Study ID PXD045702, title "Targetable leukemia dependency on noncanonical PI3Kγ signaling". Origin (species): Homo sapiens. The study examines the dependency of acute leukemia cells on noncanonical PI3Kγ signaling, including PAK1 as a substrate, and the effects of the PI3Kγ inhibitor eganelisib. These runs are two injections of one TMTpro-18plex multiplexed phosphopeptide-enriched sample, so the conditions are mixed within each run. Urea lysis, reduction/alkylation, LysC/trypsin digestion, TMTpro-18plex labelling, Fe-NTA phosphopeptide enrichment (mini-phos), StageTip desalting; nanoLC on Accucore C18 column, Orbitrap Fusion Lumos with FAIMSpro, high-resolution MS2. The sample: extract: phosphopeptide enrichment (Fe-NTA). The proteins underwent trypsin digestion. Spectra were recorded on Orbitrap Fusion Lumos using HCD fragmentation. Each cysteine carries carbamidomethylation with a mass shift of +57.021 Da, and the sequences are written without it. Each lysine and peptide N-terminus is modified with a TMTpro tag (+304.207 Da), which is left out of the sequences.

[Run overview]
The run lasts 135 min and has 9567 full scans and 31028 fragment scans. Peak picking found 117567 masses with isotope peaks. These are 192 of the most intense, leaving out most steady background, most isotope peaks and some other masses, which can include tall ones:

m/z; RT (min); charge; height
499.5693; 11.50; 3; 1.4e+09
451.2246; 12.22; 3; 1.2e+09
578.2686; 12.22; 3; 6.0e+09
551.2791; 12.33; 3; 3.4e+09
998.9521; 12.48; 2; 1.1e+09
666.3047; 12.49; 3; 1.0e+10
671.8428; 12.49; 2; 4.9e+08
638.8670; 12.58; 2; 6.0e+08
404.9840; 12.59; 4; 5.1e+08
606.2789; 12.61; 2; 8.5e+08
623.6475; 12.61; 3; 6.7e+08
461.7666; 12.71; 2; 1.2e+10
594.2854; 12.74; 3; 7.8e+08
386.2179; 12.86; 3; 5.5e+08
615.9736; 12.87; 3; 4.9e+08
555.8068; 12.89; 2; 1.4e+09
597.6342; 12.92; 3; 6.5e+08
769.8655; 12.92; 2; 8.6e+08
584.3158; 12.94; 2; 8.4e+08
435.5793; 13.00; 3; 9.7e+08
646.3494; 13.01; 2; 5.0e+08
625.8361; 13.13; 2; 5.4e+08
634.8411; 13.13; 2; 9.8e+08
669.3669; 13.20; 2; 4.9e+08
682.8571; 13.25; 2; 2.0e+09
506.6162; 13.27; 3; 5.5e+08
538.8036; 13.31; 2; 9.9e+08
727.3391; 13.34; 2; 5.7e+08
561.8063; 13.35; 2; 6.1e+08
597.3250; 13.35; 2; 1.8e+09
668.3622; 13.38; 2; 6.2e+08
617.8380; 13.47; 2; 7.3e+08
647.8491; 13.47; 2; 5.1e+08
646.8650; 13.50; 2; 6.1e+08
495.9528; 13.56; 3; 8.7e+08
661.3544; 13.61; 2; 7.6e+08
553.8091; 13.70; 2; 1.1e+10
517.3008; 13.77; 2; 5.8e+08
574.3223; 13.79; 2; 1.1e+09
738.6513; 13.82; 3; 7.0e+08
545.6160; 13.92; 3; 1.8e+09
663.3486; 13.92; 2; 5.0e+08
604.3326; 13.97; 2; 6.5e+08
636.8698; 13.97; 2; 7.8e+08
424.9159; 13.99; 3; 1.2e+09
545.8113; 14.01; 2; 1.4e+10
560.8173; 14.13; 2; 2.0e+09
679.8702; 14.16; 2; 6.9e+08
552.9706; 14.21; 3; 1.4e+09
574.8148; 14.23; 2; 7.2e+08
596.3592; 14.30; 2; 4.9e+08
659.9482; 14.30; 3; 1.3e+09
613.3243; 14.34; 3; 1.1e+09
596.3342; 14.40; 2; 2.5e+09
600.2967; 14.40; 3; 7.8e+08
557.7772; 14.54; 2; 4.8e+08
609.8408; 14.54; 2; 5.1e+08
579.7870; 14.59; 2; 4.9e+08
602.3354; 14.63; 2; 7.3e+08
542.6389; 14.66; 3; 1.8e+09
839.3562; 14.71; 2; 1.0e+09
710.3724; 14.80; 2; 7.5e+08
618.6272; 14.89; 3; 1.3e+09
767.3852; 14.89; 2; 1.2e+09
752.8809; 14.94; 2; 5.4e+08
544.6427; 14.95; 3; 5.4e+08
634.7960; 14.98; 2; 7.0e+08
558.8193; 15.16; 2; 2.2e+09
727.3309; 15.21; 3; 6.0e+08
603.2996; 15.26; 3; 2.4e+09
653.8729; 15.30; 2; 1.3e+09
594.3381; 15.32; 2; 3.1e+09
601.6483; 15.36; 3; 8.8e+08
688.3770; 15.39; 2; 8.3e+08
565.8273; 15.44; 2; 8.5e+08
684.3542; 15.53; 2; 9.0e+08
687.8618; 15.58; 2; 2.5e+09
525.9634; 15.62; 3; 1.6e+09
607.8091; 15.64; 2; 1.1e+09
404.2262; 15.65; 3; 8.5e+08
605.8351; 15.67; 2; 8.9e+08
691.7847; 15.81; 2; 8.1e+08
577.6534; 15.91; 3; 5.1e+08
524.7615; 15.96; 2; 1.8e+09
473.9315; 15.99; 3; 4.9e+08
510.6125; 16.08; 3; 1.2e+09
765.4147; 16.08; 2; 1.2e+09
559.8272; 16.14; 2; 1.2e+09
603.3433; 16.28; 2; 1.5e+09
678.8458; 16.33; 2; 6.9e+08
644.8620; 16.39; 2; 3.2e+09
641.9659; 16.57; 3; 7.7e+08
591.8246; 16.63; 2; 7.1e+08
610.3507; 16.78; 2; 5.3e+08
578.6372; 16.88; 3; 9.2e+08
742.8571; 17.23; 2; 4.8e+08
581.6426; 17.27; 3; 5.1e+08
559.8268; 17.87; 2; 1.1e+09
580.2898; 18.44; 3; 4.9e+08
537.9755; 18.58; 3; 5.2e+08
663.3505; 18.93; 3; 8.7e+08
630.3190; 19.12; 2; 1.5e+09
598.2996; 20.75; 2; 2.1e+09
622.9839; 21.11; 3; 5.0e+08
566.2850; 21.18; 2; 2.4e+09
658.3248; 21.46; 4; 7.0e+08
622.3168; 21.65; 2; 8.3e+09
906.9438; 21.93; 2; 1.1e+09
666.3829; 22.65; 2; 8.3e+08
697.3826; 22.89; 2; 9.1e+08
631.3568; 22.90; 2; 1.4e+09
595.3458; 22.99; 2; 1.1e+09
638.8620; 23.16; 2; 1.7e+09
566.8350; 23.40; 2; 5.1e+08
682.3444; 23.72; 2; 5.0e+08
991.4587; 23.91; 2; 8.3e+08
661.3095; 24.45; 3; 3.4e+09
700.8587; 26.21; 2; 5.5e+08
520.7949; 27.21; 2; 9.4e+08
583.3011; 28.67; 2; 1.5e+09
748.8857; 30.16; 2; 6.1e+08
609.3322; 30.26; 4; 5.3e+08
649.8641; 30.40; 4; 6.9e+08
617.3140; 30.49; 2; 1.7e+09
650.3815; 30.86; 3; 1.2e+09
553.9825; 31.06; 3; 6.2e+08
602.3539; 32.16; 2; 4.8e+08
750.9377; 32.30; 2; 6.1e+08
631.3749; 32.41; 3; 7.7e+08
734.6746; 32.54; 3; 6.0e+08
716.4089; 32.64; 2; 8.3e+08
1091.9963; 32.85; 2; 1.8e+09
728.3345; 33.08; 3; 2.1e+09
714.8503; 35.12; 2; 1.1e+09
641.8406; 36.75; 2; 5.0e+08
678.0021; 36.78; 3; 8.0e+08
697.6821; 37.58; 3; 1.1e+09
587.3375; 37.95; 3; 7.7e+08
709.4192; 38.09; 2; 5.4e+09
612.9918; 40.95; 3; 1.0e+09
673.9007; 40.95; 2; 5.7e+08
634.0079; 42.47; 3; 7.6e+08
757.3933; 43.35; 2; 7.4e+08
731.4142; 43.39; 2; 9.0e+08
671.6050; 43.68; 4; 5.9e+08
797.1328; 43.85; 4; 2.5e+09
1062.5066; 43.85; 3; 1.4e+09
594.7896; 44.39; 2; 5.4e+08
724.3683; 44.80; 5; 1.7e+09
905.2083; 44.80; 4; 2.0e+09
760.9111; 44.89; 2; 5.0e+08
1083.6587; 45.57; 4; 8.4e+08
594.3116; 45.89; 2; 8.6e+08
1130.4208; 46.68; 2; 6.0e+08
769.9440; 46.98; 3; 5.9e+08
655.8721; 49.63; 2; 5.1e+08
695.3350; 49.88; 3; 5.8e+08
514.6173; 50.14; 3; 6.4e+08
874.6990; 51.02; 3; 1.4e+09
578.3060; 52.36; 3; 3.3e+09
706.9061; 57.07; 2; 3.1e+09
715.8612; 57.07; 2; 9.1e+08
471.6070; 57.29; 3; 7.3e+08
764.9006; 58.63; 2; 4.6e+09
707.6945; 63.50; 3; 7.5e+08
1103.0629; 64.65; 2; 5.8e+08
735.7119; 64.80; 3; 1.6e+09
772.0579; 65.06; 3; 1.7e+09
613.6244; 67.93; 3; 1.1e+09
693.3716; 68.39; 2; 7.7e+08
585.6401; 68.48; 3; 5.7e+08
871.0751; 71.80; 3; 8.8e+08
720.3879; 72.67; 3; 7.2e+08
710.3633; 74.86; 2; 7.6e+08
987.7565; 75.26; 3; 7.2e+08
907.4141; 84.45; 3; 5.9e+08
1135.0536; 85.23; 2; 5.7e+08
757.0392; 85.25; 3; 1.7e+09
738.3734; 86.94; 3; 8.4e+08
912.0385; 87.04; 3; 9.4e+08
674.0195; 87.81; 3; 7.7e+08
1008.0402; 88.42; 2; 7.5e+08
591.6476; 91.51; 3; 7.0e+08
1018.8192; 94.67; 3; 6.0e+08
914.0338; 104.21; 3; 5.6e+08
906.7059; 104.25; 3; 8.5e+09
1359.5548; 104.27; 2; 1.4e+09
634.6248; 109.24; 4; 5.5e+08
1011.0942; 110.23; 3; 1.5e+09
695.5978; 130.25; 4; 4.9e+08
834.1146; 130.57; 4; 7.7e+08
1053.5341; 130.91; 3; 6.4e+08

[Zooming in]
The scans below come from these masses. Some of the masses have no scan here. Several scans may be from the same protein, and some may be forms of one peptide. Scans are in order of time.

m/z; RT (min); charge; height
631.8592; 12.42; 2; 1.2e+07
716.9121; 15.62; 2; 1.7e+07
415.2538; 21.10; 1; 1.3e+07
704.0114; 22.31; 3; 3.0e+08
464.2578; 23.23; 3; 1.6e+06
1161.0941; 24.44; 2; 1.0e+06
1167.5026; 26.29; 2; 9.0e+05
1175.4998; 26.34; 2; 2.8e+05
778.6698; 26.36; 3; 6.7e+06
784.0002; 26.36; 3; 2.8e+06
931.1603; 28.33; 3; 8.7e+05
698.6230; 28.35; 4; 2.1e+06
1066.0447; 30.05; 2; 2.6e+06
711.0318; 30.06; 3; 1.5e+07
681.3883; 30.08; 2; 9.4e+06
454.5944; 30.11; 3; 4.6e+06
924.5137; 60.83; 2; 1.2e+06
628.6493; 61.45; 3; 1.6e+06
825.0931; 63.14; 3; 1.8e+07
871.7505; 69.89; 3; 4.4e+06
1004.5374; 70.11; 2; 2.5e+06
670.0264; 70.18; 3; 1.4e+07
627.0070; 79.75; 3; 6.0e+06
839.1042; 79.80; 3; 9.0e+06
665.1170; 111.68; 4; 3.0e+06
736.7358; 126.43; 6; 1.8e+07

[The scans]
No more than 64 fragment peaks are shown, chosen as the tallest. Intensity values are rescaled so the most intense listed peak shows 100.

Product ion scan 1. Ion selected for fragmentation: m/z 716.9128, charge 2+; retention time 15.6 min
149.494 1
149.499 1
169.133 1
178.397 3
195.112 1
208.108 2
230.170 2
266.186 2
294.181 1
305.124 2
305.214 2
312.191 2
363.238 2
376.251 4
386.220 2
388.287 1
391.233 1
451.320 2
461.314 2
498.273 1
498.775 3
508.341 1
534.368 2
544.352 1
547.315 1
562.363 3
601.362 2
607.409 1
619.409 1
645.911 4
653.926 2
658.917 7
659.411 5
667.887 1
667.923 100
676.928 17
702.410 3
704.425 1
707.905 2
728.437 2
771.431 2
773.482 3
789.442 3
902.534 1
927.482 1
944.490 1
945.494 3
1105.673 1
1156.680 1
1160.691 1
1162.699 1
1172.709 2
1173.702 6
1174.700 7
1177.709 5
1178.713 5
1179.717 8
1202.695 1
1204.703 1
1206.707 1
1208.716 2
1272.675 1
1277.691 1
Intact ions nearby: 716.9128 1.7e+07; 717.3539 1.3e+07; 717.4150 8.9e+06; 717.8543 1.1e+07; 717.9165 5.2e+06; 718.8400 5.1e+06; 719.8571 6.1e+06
Best hit: RTPS[Phospho]VGK [confident, 98%]
Annotated peaks: cleaved tag at 305.21, y1 at 451.32, b1 at 461.31, y2 at 508.34, a2 at 534.37, b2-H2O at 544.35, b2 at 562.36, y3 at 607.41, b3 at 659.41, parent-H3PO4 2+ at 667.92, parent-H2O 2+ at 707.91, b4-H3PO4 at 728.44, y5-H3PO4 at 773.48

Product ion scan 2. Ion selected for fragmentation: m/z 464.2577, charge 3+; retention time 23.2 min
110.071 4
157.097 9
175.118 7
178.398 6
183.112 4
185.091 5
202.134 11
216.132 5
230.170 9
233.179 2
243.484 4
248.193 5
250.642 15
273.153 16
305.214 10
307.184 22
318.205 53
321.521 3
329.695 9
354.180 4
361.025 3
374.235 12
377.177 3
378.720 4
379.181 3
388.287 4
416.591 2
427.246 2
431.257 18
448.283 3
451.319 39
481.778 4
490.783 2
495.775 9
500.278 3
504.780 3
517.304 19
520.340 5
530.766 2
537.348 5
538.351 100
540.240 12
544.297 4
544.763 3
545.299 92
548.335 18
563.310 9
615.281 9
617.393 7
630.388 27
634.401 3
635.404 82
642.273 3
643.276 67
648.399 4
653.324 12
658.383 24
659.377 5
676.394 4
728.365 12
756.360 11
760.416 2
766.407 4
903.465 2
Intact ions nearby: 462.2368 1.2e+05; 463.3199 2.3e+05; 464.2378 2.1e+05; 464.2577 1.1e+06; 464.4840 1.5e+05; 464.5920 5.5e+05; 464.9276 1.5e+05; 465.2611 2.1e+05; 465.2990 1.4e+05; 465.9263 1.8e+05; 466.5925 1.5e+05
Best hit: S[Phospho]GNLPSK [confident, 99%]
Annotated peaks: int. PS-CO at 157.10, int. PS at 185.09, cleaved tag at 305.21, y3 2+ at 318.21, b2-H3PO4 at 431.26, y1 at 451.32, y2-H2O at 520.34, y2 at 538.35, b3-H3PO4 at 545.30, a3 at 615.28, y3-H2O at 617.39, y3 at 635.40, b3 at 643.28, b4-H3PO4 at 658.38, a4 at 728.37, b4 at 756.36

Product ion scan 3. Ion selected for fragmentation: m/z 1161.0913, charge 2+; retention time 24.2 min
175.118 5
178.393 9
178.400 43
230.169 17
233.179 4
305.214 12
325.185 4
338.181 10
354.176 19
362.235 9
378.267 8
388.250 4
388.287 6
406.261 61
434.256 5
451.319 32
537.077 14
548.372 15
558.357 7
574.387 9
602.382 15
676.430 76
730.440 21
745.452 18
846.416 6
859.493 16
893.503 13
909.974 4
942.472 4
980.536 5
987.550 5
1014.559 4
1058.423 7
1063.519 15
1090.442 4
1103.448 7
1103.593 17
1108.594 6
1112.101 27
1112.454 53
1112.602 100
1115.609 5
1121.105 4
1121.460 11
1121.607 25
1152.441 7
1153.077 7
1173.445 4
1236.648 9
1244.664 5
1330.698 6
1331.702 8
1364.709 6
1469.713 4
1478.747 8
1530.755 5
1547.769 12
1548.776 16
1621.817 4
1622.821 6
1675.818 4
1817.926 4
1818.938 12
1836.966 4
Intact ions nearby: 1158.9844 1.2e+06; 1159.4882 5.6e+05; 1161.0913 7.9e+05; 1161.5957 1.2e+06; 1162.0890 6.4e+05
Best hit: TPVQYSQQQNS[Phospho]PQK [confident, 99%]
Annotated peaks: cleaved tag at 305.21, int. PVQ at 325.19, a1 at 378.27, b1 at 406.26, y1 at 451.32, a3 at 574.39, b3 at 602.38, y3 at 676.43, b4 at 730.44, y4-H3PO4 at 745.45, y5-H3PO4 at 859.49, b5 at 893.50, b6 at 980.54, y6-H3PO4 at 987.55, b7 at 1108.59, parent-H3PO4 2+ at 1112.10, y7-H3PO4 at 1115.61, b8 at 1236.65, y9-H3PO4 at 1330.70, y9-H3PO4 13C at 1331.70, b9 at 1364.71, b10 at 1478.75, b11-H3PO4 at 1547.77, b11-H3PO4 13C at 1548.78, y11-H3PO4 at 1621.82, y11-H3PO4 13C at 1622.82

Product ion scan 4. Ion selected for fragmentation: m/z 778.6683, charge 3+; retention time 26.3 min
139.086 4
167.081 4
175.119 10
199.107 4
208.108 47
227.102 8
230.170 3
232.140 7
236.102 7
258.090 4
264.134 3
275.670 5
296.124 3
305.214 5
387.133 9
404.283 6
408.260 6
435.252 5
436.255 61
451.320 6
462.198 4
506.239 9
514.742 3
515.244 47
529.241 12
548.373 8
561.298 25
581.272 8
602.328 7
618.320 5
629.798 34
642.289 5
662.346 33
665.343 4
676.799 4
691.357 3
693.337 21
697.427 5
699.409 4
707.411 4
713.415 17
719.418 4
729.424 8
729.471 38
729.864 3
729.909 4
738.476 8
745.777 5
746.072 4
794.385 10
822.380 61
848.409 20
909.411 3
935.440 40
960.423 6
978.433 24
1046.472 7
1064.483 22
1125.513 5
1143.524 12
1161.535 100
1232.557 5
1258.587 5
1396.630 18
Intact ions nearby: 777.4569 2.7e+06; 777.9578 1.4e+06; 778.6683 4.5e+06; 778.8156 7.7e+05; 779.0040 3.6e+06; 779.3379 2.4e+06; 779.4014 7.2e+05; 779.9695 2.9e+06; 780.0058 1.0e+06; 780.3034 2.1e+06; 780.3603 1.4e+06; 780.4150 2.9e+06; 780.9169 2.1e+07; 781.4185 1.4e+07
Best hit: MPCESS[Phospho]PPESADTPTSTR [confident, 98%]
Annotated peaks: y1 at 175.12, int. TP at 199.11, int. PE at 227.10, int. PC at 258.09, cleaved tag at 305.21, int. PCE at 387.13, a1 at 408.26, b1 at 436.26, y5 at 561.30, y11 2+ at 581.27, y12 2+ at 629.80, y6 at 662.35, a3 at 665.34, b3 at 693.34, a4 at 794.39, b4 at 822.38, y8 at 848.41, b5 at 909.41, y9 at 935.44, b6-H3PO4 at 978.43, y10-H2O at 1046.47, y10 at 1064.48, y11-H2O at 1143.52, y11 at 1161.54, y12 at 1258.59

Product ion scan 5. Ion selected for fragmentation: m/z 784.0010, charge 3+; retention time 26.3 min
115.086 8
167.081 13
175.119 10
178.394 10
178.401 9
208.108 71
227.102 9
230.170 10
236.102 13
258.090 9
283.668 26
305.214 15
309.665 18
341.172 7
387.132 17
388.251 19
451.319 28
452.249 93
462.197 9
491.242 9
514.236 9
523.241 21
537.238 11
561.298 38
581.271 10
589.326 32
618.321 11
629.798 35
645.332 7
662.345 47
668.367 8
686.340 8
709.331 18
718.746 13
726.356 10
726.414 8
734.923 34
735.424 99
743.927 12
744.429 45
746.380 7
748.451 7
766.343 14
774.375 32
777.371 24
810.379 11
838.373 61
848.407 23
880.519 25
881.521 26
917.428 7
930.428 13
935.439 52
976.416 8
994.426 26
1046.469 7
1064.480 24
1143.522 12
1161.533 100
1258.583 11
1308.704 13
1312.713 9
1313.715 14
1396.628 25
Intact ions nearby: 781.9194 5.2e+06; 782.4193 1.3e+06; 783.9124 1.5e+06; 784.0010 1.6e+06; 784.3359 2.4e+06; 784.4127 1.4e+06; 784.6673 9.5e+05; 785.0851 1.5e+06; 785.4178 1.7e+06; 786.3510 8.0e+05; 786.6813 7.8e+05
Relative to scan 4, the neutral mass is about 16.00 Da heavier. Shared peaks include scan 4's y6, y8, y9, y10, y11, y11 2+, y12 and y12 2+. Moved by the same mass: scan 4's b1 to 452.25, b3 to 709.33, b4 to 838.37.
Best hit: M[Oxidation]PCESS[Phospho]PPESADTPTSTR [probable, 85%]; or M[Oxidation]PCES[Phospho]SPPESADTPTSTR [unlikely, 15%]
Annotated peaks, assuming the first: y1 at 175.12, int. PE at 227.10, int. PC at 258.09, cleaved tag at 305.21, int. PCE at 387.13, b1 at 452.25, y5 at 561.30, y11 2+ at 581.27, y12 2+ at 629.80, b3-CH4SO at 645.33, y6 at 662.35, b3 at 709.33, b4-CH4SO at 774.38, y7 at 777.37, a4 at 810.38, b4 at 838.37, y8 at 848.41, y9-H2O at 917.43, y9 at 935.44, b6-H3PO4 at 994.43, y10-H2O at 1046.47, y10 at 1064.48, y11-H2O at 1143.52, y11 at 1161.53, y12 at 1258.58

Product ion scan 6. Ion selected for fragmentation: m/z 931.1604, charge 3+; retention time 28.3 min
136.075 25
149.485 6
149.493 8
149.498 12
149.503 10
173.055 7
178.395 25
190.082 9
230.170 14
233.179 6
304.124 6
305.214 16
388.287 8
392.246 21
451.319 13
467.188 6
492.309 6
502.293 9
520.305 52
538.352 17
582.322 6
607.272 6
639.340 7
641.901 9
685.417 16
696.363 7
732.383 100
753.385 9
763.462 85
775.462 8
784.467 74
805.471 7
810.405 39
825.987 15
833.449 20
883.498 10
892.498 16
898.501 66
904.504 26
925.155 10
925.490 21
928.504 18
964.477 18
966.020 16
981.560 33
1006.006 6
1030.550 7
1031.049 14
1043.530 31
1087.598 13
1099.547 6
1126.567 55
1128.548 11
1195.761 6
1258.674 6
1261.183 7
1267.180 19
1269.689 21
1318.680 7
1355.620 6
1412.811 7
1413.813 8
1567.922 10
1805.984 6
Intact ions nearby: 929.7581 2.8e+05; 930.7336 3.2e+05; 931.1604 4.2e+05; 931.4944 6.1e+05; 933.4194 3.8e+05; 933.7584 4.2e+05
Best hit: SQPDPVDT[Phospho]PTSSKPQSK [confident, 99%]
Annotated peaks: cleaved tag at 305.21, b1 at 392.25, y1 at 451.32, a2 at 492.31, b2-H2O at 502.29, b2 at 520.31, y2 at 538.35, y6 2+ at 641.90, y7 2+ at 685.42, b4 at 732.38, y4 at 763.46, y9-H2O 2+ at 775.46, y9 2+ at 784.47, int. PTSSK at 805.47, y10-H3PO4 2+ at 825.99, y11-H3PO4 2+ at 883.50, parent-H3PO4 3+ at 898.50, parent-H2O 3+ at 925.16, parent-NH3 3+ at 925.49, b6 at 928.50, b13-H3PO4 2+ at 966.02, y13-H3PO4 2+ at 981.56, b13-H2O 2+ at 1006.01, y13 2+ at 1030.55, y13 2+ 13C at 1031.05, b7 at 1043.53, y15-H3PO4 2+ at 1087.60, b8-H3PO4 at 1126.57, y5 at 1195.76, y9 at 1567.92

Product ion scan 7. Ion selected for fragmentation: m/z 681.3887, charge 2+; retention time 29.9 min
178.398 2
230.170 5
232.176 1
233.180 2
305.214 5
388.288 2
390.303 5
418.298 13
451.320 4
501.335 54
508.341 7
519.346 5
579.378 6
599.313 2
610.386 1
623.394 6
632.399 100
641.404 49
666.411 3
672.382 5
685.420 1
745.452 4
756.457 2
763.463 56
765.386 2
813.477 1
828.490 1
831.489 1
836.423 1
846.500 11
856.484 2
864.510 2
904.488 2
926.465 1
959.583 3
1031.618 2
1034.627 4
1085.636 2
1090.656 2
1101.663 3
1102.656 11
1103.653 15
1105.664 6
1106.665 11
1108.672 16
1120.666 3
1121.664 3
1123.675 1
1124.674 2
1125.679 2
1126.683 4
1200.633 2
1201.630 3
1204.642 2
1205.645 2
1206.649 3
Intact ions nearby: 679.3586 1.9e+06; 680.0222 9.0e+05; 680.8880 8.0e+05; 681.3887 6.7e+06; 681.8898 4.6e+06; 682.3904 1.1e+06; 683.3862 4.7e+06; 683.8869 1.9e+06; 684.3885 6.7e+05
Best hit: LT[Phospho]PSAGK [confident, 99%]
Annotated peaks: cleaved tag at 305.21, a1 at 390.30, b1 at 418.30, y1 at 451.32, b2-H3PO4 at 501.34, y2 at 508.34, y3 at 579.38, b2 at 599.31, parent-H3PO4 2+ at 632.40, y4 at 666.41, parent-H2O 2+ at 672.38, b4-H3PO4 at 685.42, y5-H2O at 745.45, b5-H3PO4 at 756.46, y5 at 763.46, b4-H2O at 765.39, b6-H3PO4 at 813.48, b5-H2O at 836.42, y6-H3PO4 at 846.50, y6-H2O at 926.47

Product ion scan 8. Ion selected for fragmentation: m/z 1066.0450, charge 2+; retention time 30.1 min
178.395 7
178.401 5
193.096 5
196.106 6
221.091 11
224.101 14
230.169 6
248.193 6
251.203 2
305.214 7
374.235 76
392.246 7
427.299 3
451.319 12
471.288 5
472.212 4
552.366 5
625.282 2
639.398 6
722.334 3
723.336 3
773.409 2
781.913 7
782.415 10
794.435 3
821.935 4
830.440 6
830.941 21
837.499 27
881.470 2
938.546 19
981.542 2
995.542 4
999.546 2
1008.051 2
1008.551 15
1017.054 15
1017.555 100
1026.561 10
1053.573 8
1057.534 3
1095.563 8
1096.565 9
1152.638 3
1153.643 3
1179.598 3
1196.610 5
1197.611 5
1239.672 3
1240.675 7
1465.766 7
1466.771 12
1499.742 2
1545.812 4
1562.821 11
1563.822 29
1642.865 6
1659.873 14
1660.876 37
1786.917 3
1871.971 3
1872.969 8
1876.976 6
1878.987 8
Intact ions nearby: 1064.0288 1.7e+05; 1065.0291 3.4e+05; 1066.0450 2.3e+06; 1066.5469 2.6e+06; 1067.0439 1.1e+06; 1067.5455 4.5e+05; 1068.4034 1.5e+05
Best hit: S[Phospho]PPPESVDTPTSTK [confident, 99%]
Annotated peaks: cleaved tag at 305.21, y1 at 451.32, b2-H3PO4 at 471.29, b1 at 472.21, y2 at 552.37, int. PPESVD at 625.28, y3 at 639.40, y12 2+ at 781.91, y12 2+ 13C at 782.42, b5-H3PO4 at 794.44, y13 2+ at 830.44, y5 at 837.50, b6-H3PO4 at 881.47, y6 at 938.55, parent-H3PO4 2+ at 1017.05, y7 at 1053.57, parent-NH3 2+ at 1057.53, b8-H3PO4 at 1095.56, b8-H3PO4 13C at 1096.57, y8 at 1152.64, y8 13C at 1153.64, b9-H3PO4 at 1196.61, b9-H3PO4 13C at 1197.61, y9 at 1239.67, y11 at 1465.77, y11 13C at 1466.77, y12 at 1562.82, y13 at 1659.87

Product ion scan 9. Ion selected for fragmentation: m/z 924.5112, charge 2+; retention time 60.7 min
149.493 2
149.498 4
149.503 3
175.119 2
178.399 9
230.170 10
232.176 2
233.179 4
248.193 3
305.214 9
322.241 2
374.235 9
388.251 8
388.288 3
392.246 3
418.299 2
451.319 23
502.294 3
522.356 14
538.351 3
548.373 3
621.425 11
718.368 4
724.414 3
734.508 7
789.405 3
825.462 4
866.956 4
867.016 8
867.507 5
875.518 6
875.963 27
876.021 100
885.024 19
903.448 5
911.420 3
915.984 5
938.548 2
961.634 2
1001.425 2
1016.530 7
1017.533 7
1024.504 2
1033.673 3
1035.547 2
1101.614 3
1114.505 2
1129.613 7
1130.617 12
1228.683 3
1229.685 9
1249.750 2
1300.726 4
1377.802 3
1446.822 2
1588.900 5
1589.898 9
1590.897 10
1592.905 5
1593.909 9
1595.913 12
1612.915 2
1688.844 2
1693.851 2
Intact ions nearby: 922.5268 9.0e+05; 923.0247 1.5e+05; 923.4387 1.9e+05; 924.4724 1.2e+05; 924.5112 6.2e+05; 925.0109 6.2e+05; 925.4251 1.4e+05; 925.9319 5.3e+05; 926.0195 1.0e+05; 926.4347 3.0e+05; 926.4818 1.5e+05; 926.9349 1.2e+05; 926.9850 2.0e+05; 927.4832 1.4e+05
Best hit: SGAS[Phospho]EANLIVAK [possible, 55%]; or S[Phospho]GASEANLIVAK [possible, 45%]
Annotated peaks, assuming the first: cleaved tag at 305.21, b1 at 392.25, y1 at 451.32, b3-H2O at 502.29, y2 at 522.36, y3 at 621.43, b5-H3PO4 at 718.37, y4 at 734.51, b6-H3PO4 at 789.41, parent-H3PO4 2+ at 875.52, b7-H3PO4 at 903.45, y6 at 961.63, b7 at 1001.43, b8-H3PO4 at 1016.53, b8-H3PO4 13C at 1017.53, b8 at 1114.51, b9-H3PO4 at 1129.61, b10-H3PO4 at 1228.68

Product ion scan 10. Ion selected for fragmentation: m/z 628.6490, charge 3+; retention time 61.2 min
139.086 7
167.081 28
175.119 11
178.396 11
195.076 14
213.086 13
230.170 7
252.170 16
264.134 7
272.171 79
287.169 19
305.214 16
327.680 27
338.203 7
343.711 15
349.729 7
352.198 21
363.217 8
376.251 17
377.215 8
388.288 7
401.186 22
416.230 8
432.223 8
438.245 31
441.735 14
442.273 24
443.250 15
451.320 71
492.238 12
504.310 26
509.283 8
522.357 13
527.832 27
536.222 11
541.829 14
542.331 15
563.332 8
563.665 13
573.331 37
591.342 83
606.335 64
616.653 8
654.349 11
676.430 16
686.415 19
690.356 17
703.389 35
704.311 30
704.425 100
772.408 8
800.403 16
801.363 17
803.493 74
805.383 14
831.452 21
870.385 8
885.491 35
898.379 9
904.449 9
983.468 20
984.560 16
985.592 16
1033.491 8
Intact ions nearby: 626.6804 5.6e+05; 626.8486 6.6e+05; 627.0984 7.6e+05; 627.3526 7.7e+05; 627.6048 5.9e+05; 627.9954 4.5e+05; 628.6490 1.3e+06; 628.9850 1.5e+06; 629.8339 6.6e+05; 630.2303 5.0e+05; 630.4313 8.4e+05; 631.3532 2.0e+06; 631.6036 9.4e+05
Best hit: AQSLVIS[Phospho]PPAPS[Phospho]PR [confident, 99%]
Annotated peaks: y1 at 175.12, y2 at 272.17, cleaved tag at 305.21, y7-H3PO4 2+ at 352.20, b1 at 376.25, y7 2+ at 401.19, y4-H3PO4 at 438.25, y9-H3PO4 2+ at 492.24, b2 at 504.31, y5-H3PO4 at 509.28, y4 at 536.22, b3-H2O at 573.33, b3 at 591.34, y6-H3PO4 at 606.34, a4 at 676.43, b4-H2O at 686.42, y7-H3PO4 at 703.39, y6 at 704.31, b4 at 704.43, y7 at 801.36, b5 at 803.49, y8-H3PO4 at 870.39, y9-H3PO4 at 983.47, b7-H3PO4 at 985.59

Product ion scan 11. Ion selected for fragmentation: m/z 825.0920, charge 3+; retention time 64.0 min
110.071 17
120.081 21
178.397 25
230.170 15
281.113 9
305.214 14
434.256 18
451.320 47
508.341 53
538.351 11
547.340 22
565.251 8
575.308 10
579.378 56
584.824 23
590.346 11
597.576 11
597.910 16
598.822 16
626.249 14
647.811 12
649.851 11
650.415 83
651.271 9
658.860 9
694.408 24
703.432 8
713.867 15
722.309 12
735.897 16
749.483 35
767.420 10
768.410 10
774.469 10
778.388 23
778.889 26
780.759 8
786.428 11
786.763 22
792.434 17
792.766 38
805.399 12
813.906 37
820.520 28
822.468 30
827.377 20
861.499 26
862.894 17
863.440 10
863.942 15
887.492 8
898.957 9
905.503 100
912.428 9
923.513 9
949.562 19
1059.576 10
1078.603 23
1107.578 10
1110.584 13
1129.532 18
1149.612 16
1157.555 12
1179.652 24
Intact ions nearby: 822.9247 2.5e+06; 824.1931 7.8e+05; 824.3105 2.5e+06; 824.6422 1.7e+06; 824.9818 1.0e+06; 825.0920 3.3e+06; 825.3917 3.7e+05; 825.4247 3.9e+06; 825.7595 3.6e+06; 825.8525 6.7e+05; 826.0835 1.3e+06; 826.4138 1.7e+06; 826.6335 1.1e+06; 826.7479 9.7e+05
Best hit: ELFQT[Phospho]PGHTEEAVAAGK [confident, 99%]
Annotated peaks: immonium H at 110.07, immonium F at 120.08, cleaved tag at 305.21, b1 at 434.26, y1 at 451.32, y2 at 508.34, b2 at 547.34, y3 at 579.38, b8-H3PO4 2+ at 598.82, b8 2+ at 647.81, y10-H2O 2+ at 649.85, y4 at 650.42, int. PGHTEE at 651.27, y10 2+ at 658.86, b3 at 694.41, b10-H3PO4 2+ at 713.87, y12 2+ at 735.90, y5 at 749.48, b11-H3PO4 2+ at 778.39, b11-H3PO4 2+ 13C at 778.89, parent-H3PO4 3+ at 792.43, parent-H3PO4 3+ 13C at 792.77, b12-H3PO4 2+ at 813.91, y6 at 820.52, b4 at 822.47, b11 2+ at 827.38, b12 2+ at 862.89, b13-H3PO4 2+ at 863.44, b13-H3PO4 2+ 13C at 863.94, b14-H3PO4 2+ at 898.96, b5-H3PO4 at 905.50, b13 2+ at 912.43, y7 at 949.56, b7-H3PO4 at 1059.58, y8 at 1078.60, b7 at 1157.56, y9 at 1179.65

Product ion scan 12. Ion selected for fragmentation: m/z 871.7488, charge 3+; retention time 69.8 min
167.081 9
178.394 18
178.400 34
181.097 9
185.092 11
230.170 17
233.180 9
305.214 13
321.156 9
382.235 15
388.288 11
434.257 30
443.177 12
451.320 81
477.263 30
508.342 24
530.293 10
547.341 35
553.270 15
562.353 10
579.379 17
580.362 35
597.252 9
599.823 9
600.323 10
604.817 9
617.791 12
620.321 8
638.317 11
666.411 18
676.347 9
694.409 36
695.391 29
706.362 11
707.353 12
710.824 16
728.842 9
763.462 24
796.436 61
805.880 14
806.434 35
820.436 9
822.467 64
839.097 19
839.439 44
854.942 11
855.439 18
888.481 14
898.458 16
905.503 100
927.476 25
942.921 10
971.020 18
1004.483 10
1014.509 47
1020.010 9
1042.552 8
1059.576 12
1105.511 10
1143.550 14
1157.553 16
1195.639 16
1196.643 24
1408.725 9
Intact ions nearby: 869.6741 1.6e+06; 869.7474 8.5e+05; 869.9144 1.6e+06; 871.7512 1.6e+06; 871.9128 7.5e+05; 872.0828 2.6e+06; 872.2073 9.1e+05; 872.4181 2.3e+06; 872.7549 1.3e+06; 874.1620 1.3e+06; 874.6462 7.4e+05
Best hit: ELFQT[Phospho]PGPSEESMTDEK [confident, 99%]
Annotated peaks: int. PS-H2O at 167.08, int. PS at 185.09, cleaved tag at 305.21, b1 at 434.26, int. PSEE at 443.18, y1 at 451.32, b2 at 547.34, y2-H2O at 562.35, y2 at 580.36, int. PGPSEE at 597.25, a3 at 666.41, b3 at 694.41, y3 at 695.39, y10 2+ at 728.84, y4 at 796.44, y12 2+ at 805.88, b4 at 822.47, b5-H3PO4 at 905.50, y5 at 927.48, y6 at 1014.51, b7-H3PO4 at 1059.58, y7 at 1143.55, b7 at 1157.55

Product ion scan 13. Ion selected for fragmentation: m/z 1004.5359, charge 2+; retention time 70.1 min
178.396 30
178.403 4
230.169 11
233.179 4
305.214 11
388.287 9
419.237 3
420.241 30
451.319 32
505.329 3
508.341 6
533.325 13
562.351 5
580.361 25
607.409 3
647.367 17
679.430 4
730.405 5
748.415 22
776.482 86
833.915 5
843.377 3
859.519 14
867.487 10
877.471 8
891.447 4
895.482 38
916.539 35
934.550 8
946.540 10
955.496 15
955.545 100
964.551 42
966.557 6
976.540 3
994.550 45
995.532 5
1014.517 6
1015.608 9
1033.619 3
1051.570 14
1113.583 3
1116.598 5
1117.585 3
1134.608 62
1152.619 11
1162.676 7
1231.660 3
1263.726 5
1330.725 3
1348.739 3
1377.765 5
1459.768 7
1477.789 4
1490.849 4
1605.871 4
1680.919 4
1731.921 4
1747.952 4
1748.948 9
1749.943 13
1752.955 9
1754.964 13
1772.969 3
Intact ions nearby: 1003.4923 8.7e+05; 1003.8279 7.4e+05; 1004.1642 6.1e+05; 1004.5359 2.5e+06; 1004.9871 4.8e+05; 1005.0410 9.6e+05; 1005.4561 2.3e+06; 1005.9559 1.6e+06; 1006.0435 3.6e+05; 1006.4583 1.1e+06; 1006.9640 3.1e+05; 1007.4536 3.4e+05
Best hit: DINTFVGT[Phospho]PVEK [confident, 99%]
Annotated peaks: cleaved tag at 305.21, b1 at 420.24, y1 at 451.32, a2 at 505.33, b2 at 533.33, y2-H2O at 562.35, y2 at 580.36, b3 at 647.37, y3 at 679.43, b4-H2O at 730.41, b4 at 748.42, y4 at 776.48, y5-H3PO4 at 859.52, a5 at 867.49, b5-H2O at 877.47, b5 at 895.48, y6-H3PO4 at 916.54, parent-H3PO4 2+ at 955.55, a6 at 966.56, b6-H2O at 976.54, b6 at 994.55, parent-H2O 2+ at 995.53, y6 at 1014.52, y7-H3PO4 at 1015.61, b7 at 1051.57, y7 at 1113.58, b8-H3PO4 at 1134.61, y8-H3PO4 at 1162.68, b9-H3PO4 at 1231.66, y9-H3PO4 at 1263.73, b10-H3PO4 at 1330.73, y10-H3PO4 at 1377.77, b11-H3PO4 at 1459.77, y11-H3PO4 at 1490.85

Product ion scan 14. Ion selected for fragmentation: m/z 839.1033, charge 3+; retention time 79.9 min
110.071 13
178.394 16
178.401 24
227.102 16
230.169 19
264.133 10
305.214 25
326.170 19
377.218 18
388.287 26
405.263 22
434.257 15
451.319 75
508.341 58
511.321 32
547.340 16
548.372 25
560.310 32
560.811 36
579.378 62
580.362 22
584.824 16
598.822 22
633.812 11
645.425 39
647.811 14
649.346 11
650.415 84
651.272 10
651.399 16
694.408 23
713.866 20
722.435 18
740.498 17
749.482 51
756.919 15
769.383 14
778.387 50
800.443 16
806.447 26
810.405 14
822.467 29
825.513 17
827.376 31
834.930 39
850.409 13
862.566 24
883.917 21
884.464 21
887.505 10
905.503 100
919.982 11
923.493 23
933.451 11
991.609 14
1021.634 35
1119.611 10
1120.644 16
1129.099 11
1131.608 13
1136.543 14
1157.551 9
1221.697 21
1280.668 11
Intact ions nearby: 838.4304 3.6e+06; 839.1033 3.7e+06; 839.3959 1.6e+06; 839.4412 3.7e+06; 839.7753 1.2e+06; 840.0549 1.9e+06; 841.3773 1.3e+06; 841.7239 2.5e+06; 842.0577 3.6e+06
Best hit: ELFQT[Phospho]PGHTEELVAAGK [probable, 90%]
Annotated peaks: immonium H at 110.07, cleaved tag at 305.21, b1 at 434.26, y1 at 451.32, y2 at 508.34, b2 at 547.34, y3 at 579.38, b8-H3PO4 2+ at 598.82, b8 2+ at 647.81, b9-H3PO4 2+ at 649.35, y4 at 650.42, int. PGHTEE at 651.27, b3 at 694.41, b10-H3PO4 2+ at 713.87, y5 at 749.48, y12 2+ at 756.92, b11-H3PO4 2+ at 778.39, parent-H3PO4 3+ at 806.45, b4 at 822.47, b11 2+ at 827.38, b12-H3PO4 2+ at 834.93, y6 at 862.57, b12 2+ at 883.92, b13-H3PO4 2+ at 884.46, b5-H3PO4 at 905.50, b14-H3PO4 2+ at 919.98, b13 2+ at 933.45, y7 at 991.61, y8 at 1120.64, b7 at 1157.55, y9 at 1221.70

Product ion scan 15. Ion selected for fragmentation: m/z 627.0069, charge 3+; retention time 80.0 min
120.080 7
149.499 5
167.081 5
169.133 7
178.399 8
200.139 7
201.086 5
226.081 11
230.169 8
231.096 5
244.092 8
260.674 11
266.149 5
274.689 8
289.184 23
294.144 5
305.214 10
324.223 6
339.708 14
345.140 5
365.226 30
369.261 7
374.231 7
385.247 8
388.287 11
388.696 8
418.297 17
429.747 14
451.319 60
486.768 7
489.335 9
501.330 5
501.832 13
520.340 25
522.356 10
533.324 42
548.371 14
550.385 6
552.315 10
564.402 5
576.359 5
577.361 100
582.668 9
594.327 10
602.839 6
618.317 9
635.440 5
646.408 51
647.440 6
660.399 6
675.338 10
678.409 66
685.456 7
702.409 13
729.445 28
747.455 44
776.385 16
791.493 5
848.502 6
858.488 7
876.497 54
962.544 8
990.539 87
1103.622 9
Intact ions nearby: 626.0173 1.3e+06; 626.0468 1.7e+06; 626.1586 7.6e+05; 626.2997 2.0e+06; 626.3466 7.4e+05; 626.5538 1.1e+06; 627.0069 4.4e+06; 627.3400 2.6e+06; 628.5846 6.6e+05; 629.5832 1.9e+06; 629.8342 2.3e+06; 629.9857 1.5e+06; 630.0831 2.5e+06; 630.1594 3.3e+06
Best hit: LDLTENLTGS[Phospho]K [confident, 99%]
Annotated peaks: int. EN-H2O at 226.08, int. TE at 231.10, int. EN at 244.09, y2-H3PO4 2+ at 260.67, y3-H3PO4 2+ at 289.18, cleaved tag at 305.21, y4-H3PO4 2+ at 339.71, int. TEN at 345.14, y4 2+ at 388.70, b1 at 418.30, y1 at 451.32, y2-H3PO4 at 520.34, b2 at 533.32, y3-H3PO4 at 577.36, y2 at 618.32, b3 at 646.41, y3 at 675.34, y4-H3PO4 at 678.41, b4-H2O at 729.45, b4 at 747.46, y4 at 776.39, y5-H3PO4 at 791.49, a5 at 848.50, b5-H2O at 858.49, b5 at 876.50, a6 at 962.54, b6 at 990.54, b7 at 1103.62

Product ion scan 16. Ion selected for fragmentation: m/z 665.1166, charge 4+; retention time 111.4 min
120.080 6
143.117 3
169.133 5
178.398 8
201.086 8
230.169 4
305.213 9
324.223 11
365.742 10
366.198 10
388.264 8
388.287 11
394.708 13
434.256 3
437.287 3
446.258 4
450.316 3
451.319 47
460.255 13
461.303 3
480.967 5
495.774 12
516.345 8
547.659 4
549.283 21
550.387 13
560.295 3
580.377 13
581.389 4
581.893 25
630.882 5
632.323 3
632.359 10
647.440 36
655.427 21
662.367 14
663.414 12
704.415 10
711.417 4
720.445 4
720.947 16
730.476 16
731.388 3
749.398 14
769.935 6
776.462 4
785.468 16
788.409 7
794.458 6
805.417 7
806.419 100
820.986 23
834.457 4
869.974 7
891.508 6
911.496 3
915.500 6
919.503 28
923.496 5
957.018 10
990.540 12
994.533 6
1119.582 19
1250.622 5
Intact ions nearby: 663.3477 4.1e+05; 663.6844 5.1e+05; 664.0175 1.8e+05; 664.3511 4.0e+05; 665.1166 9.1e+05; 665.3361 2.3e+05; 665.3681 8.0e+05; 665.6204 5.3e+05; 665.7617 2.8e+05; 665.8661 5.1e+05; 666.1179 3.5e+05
Best hit: EDLSGIAEMFKT[Phospho]PVK [confident, 99%]
Annotated peaks: immonium F at 120.08, int. AE at 201.09, cleaved tag at 305.21, y3 2+ at 324.22, y4-H3PO4 2+ at 365.74, b1 at 434.26, y1 at 451.32, b2 at 549.28, y2 at 550.39, int. FK at 580.38, y5-H3PO4 2+ at 581.89, y5 2+ at 630.88, y3 at 647.44, y6-H3PO4 2+ at 655.43, b3 at 662.37, y6 2+ at 704.42, int. MFK at 711.42, y7-H3PO4 2+ at 720.95, y4-H3PO4 at 730.48, b4-H2O at 731.39, b4 at 749.40, y7 2+ at 769.94, y8-H3PO4 2+ at 785.47, b5-H2O at 788.41, b5 at 806.42, y9-H3PO4 2+ at 820.99, y8 2+ at 834.46, y9 2+ at 869.97, a6 at 891.51, b11 2+ at 915.50, b6 at 919.50, b12-H3PO4 2+ at 957.02, b7 at 990.54, b8 at 1119.58, b9 at 1250.62

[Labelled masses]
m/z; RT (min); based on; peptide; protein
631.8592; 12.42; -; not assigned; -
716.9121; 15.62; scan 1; RTPS[Phospho]VGK; MKI67
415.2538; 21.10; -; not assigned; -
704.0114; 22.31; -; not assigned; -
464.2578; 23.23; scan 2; S[Phospho]GNLPSK; MKI67
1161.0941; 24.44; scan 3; TPVQYSQQQNS[Phospho]PQK; MKI67
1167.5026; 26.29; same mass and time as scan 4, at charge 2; MPCESS[Phospho]PPESADTPTSTR; MKI67
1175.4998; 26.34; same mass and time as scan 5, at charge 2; M[Oxidation]PCESS[Phospho]PPESADTPTSTR (site uncertain); MKI67
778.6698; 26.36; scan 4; MPCESS[Phospho]PPESADTPTSTR; MKI67
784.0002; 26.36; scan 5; M[Oxidation]PCESS[Phospho]PPESADTPTSTR (site uncertain); MKI67
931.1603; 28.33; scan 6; SQPDPVDT[Phospho]PTSSKPQSK; MKI67
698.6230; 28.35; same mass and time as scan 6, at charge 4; SQPDPVDT[Phospho]PTSSKPQSK; MKI67
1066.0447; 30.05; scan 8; S[Phospho]PPPESVDTPTSTK; MKI67
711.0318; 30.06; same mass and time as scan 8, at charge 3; S[Phospho]PPPESVDTPTSTK; MKI67
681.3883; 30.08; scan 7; LT[Phospho]PSAGK; MKI67
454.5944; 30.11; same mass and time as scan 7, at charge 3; LT[Phospho]PSAGK; MKI67
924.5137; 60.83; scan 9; SGAS[Phospho]EANLIVAK (site uncertain); MKI67
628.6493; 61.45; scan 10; AQSLVIS[Phospho]PPAPS[Phospho]PR; MKI67
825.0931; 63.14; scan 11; ELFQT[Phospho]PGHTEEAVAAGK; MKI67
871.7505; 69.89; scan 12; ELFQT[Phospho]PGPSEESMTDEK; MKI67
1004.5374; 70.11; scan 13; DINTFVGT[Phospho]PVEK; MKI67
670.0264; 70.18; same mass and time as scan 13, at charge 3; DINTFVGT[Phospho]PVEK; MKI67
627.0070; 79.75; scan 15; LDLTENLTGS[Phospho]K; MKI67
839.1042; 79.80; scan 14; ELFQT[Phospho]PGHTEELVAAGK; MKI67
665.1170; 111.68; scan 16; EDLSGIAEMFKT[Phospho]PVK; MKI67
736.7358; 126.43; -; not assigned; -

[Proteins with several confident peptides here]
- Scans 1, 2, 3, 4, 5, 6, 7, 8, 9, 10, 11, 12, 13, 14, 15 and 16: 15 peptides of Proliferation marker protein Ki-67 (MKI67, P46013). These scans cover residues 347-360, 573-586, 621-627, 648-659, 750-764, 1107-1123, 1131-1144, 1166-1172, 1229-1245, 1320-1330, 1351-1367, 1371-1388, 1496-1512, 1916-1927 and 2258-2264 of its 3256 residues.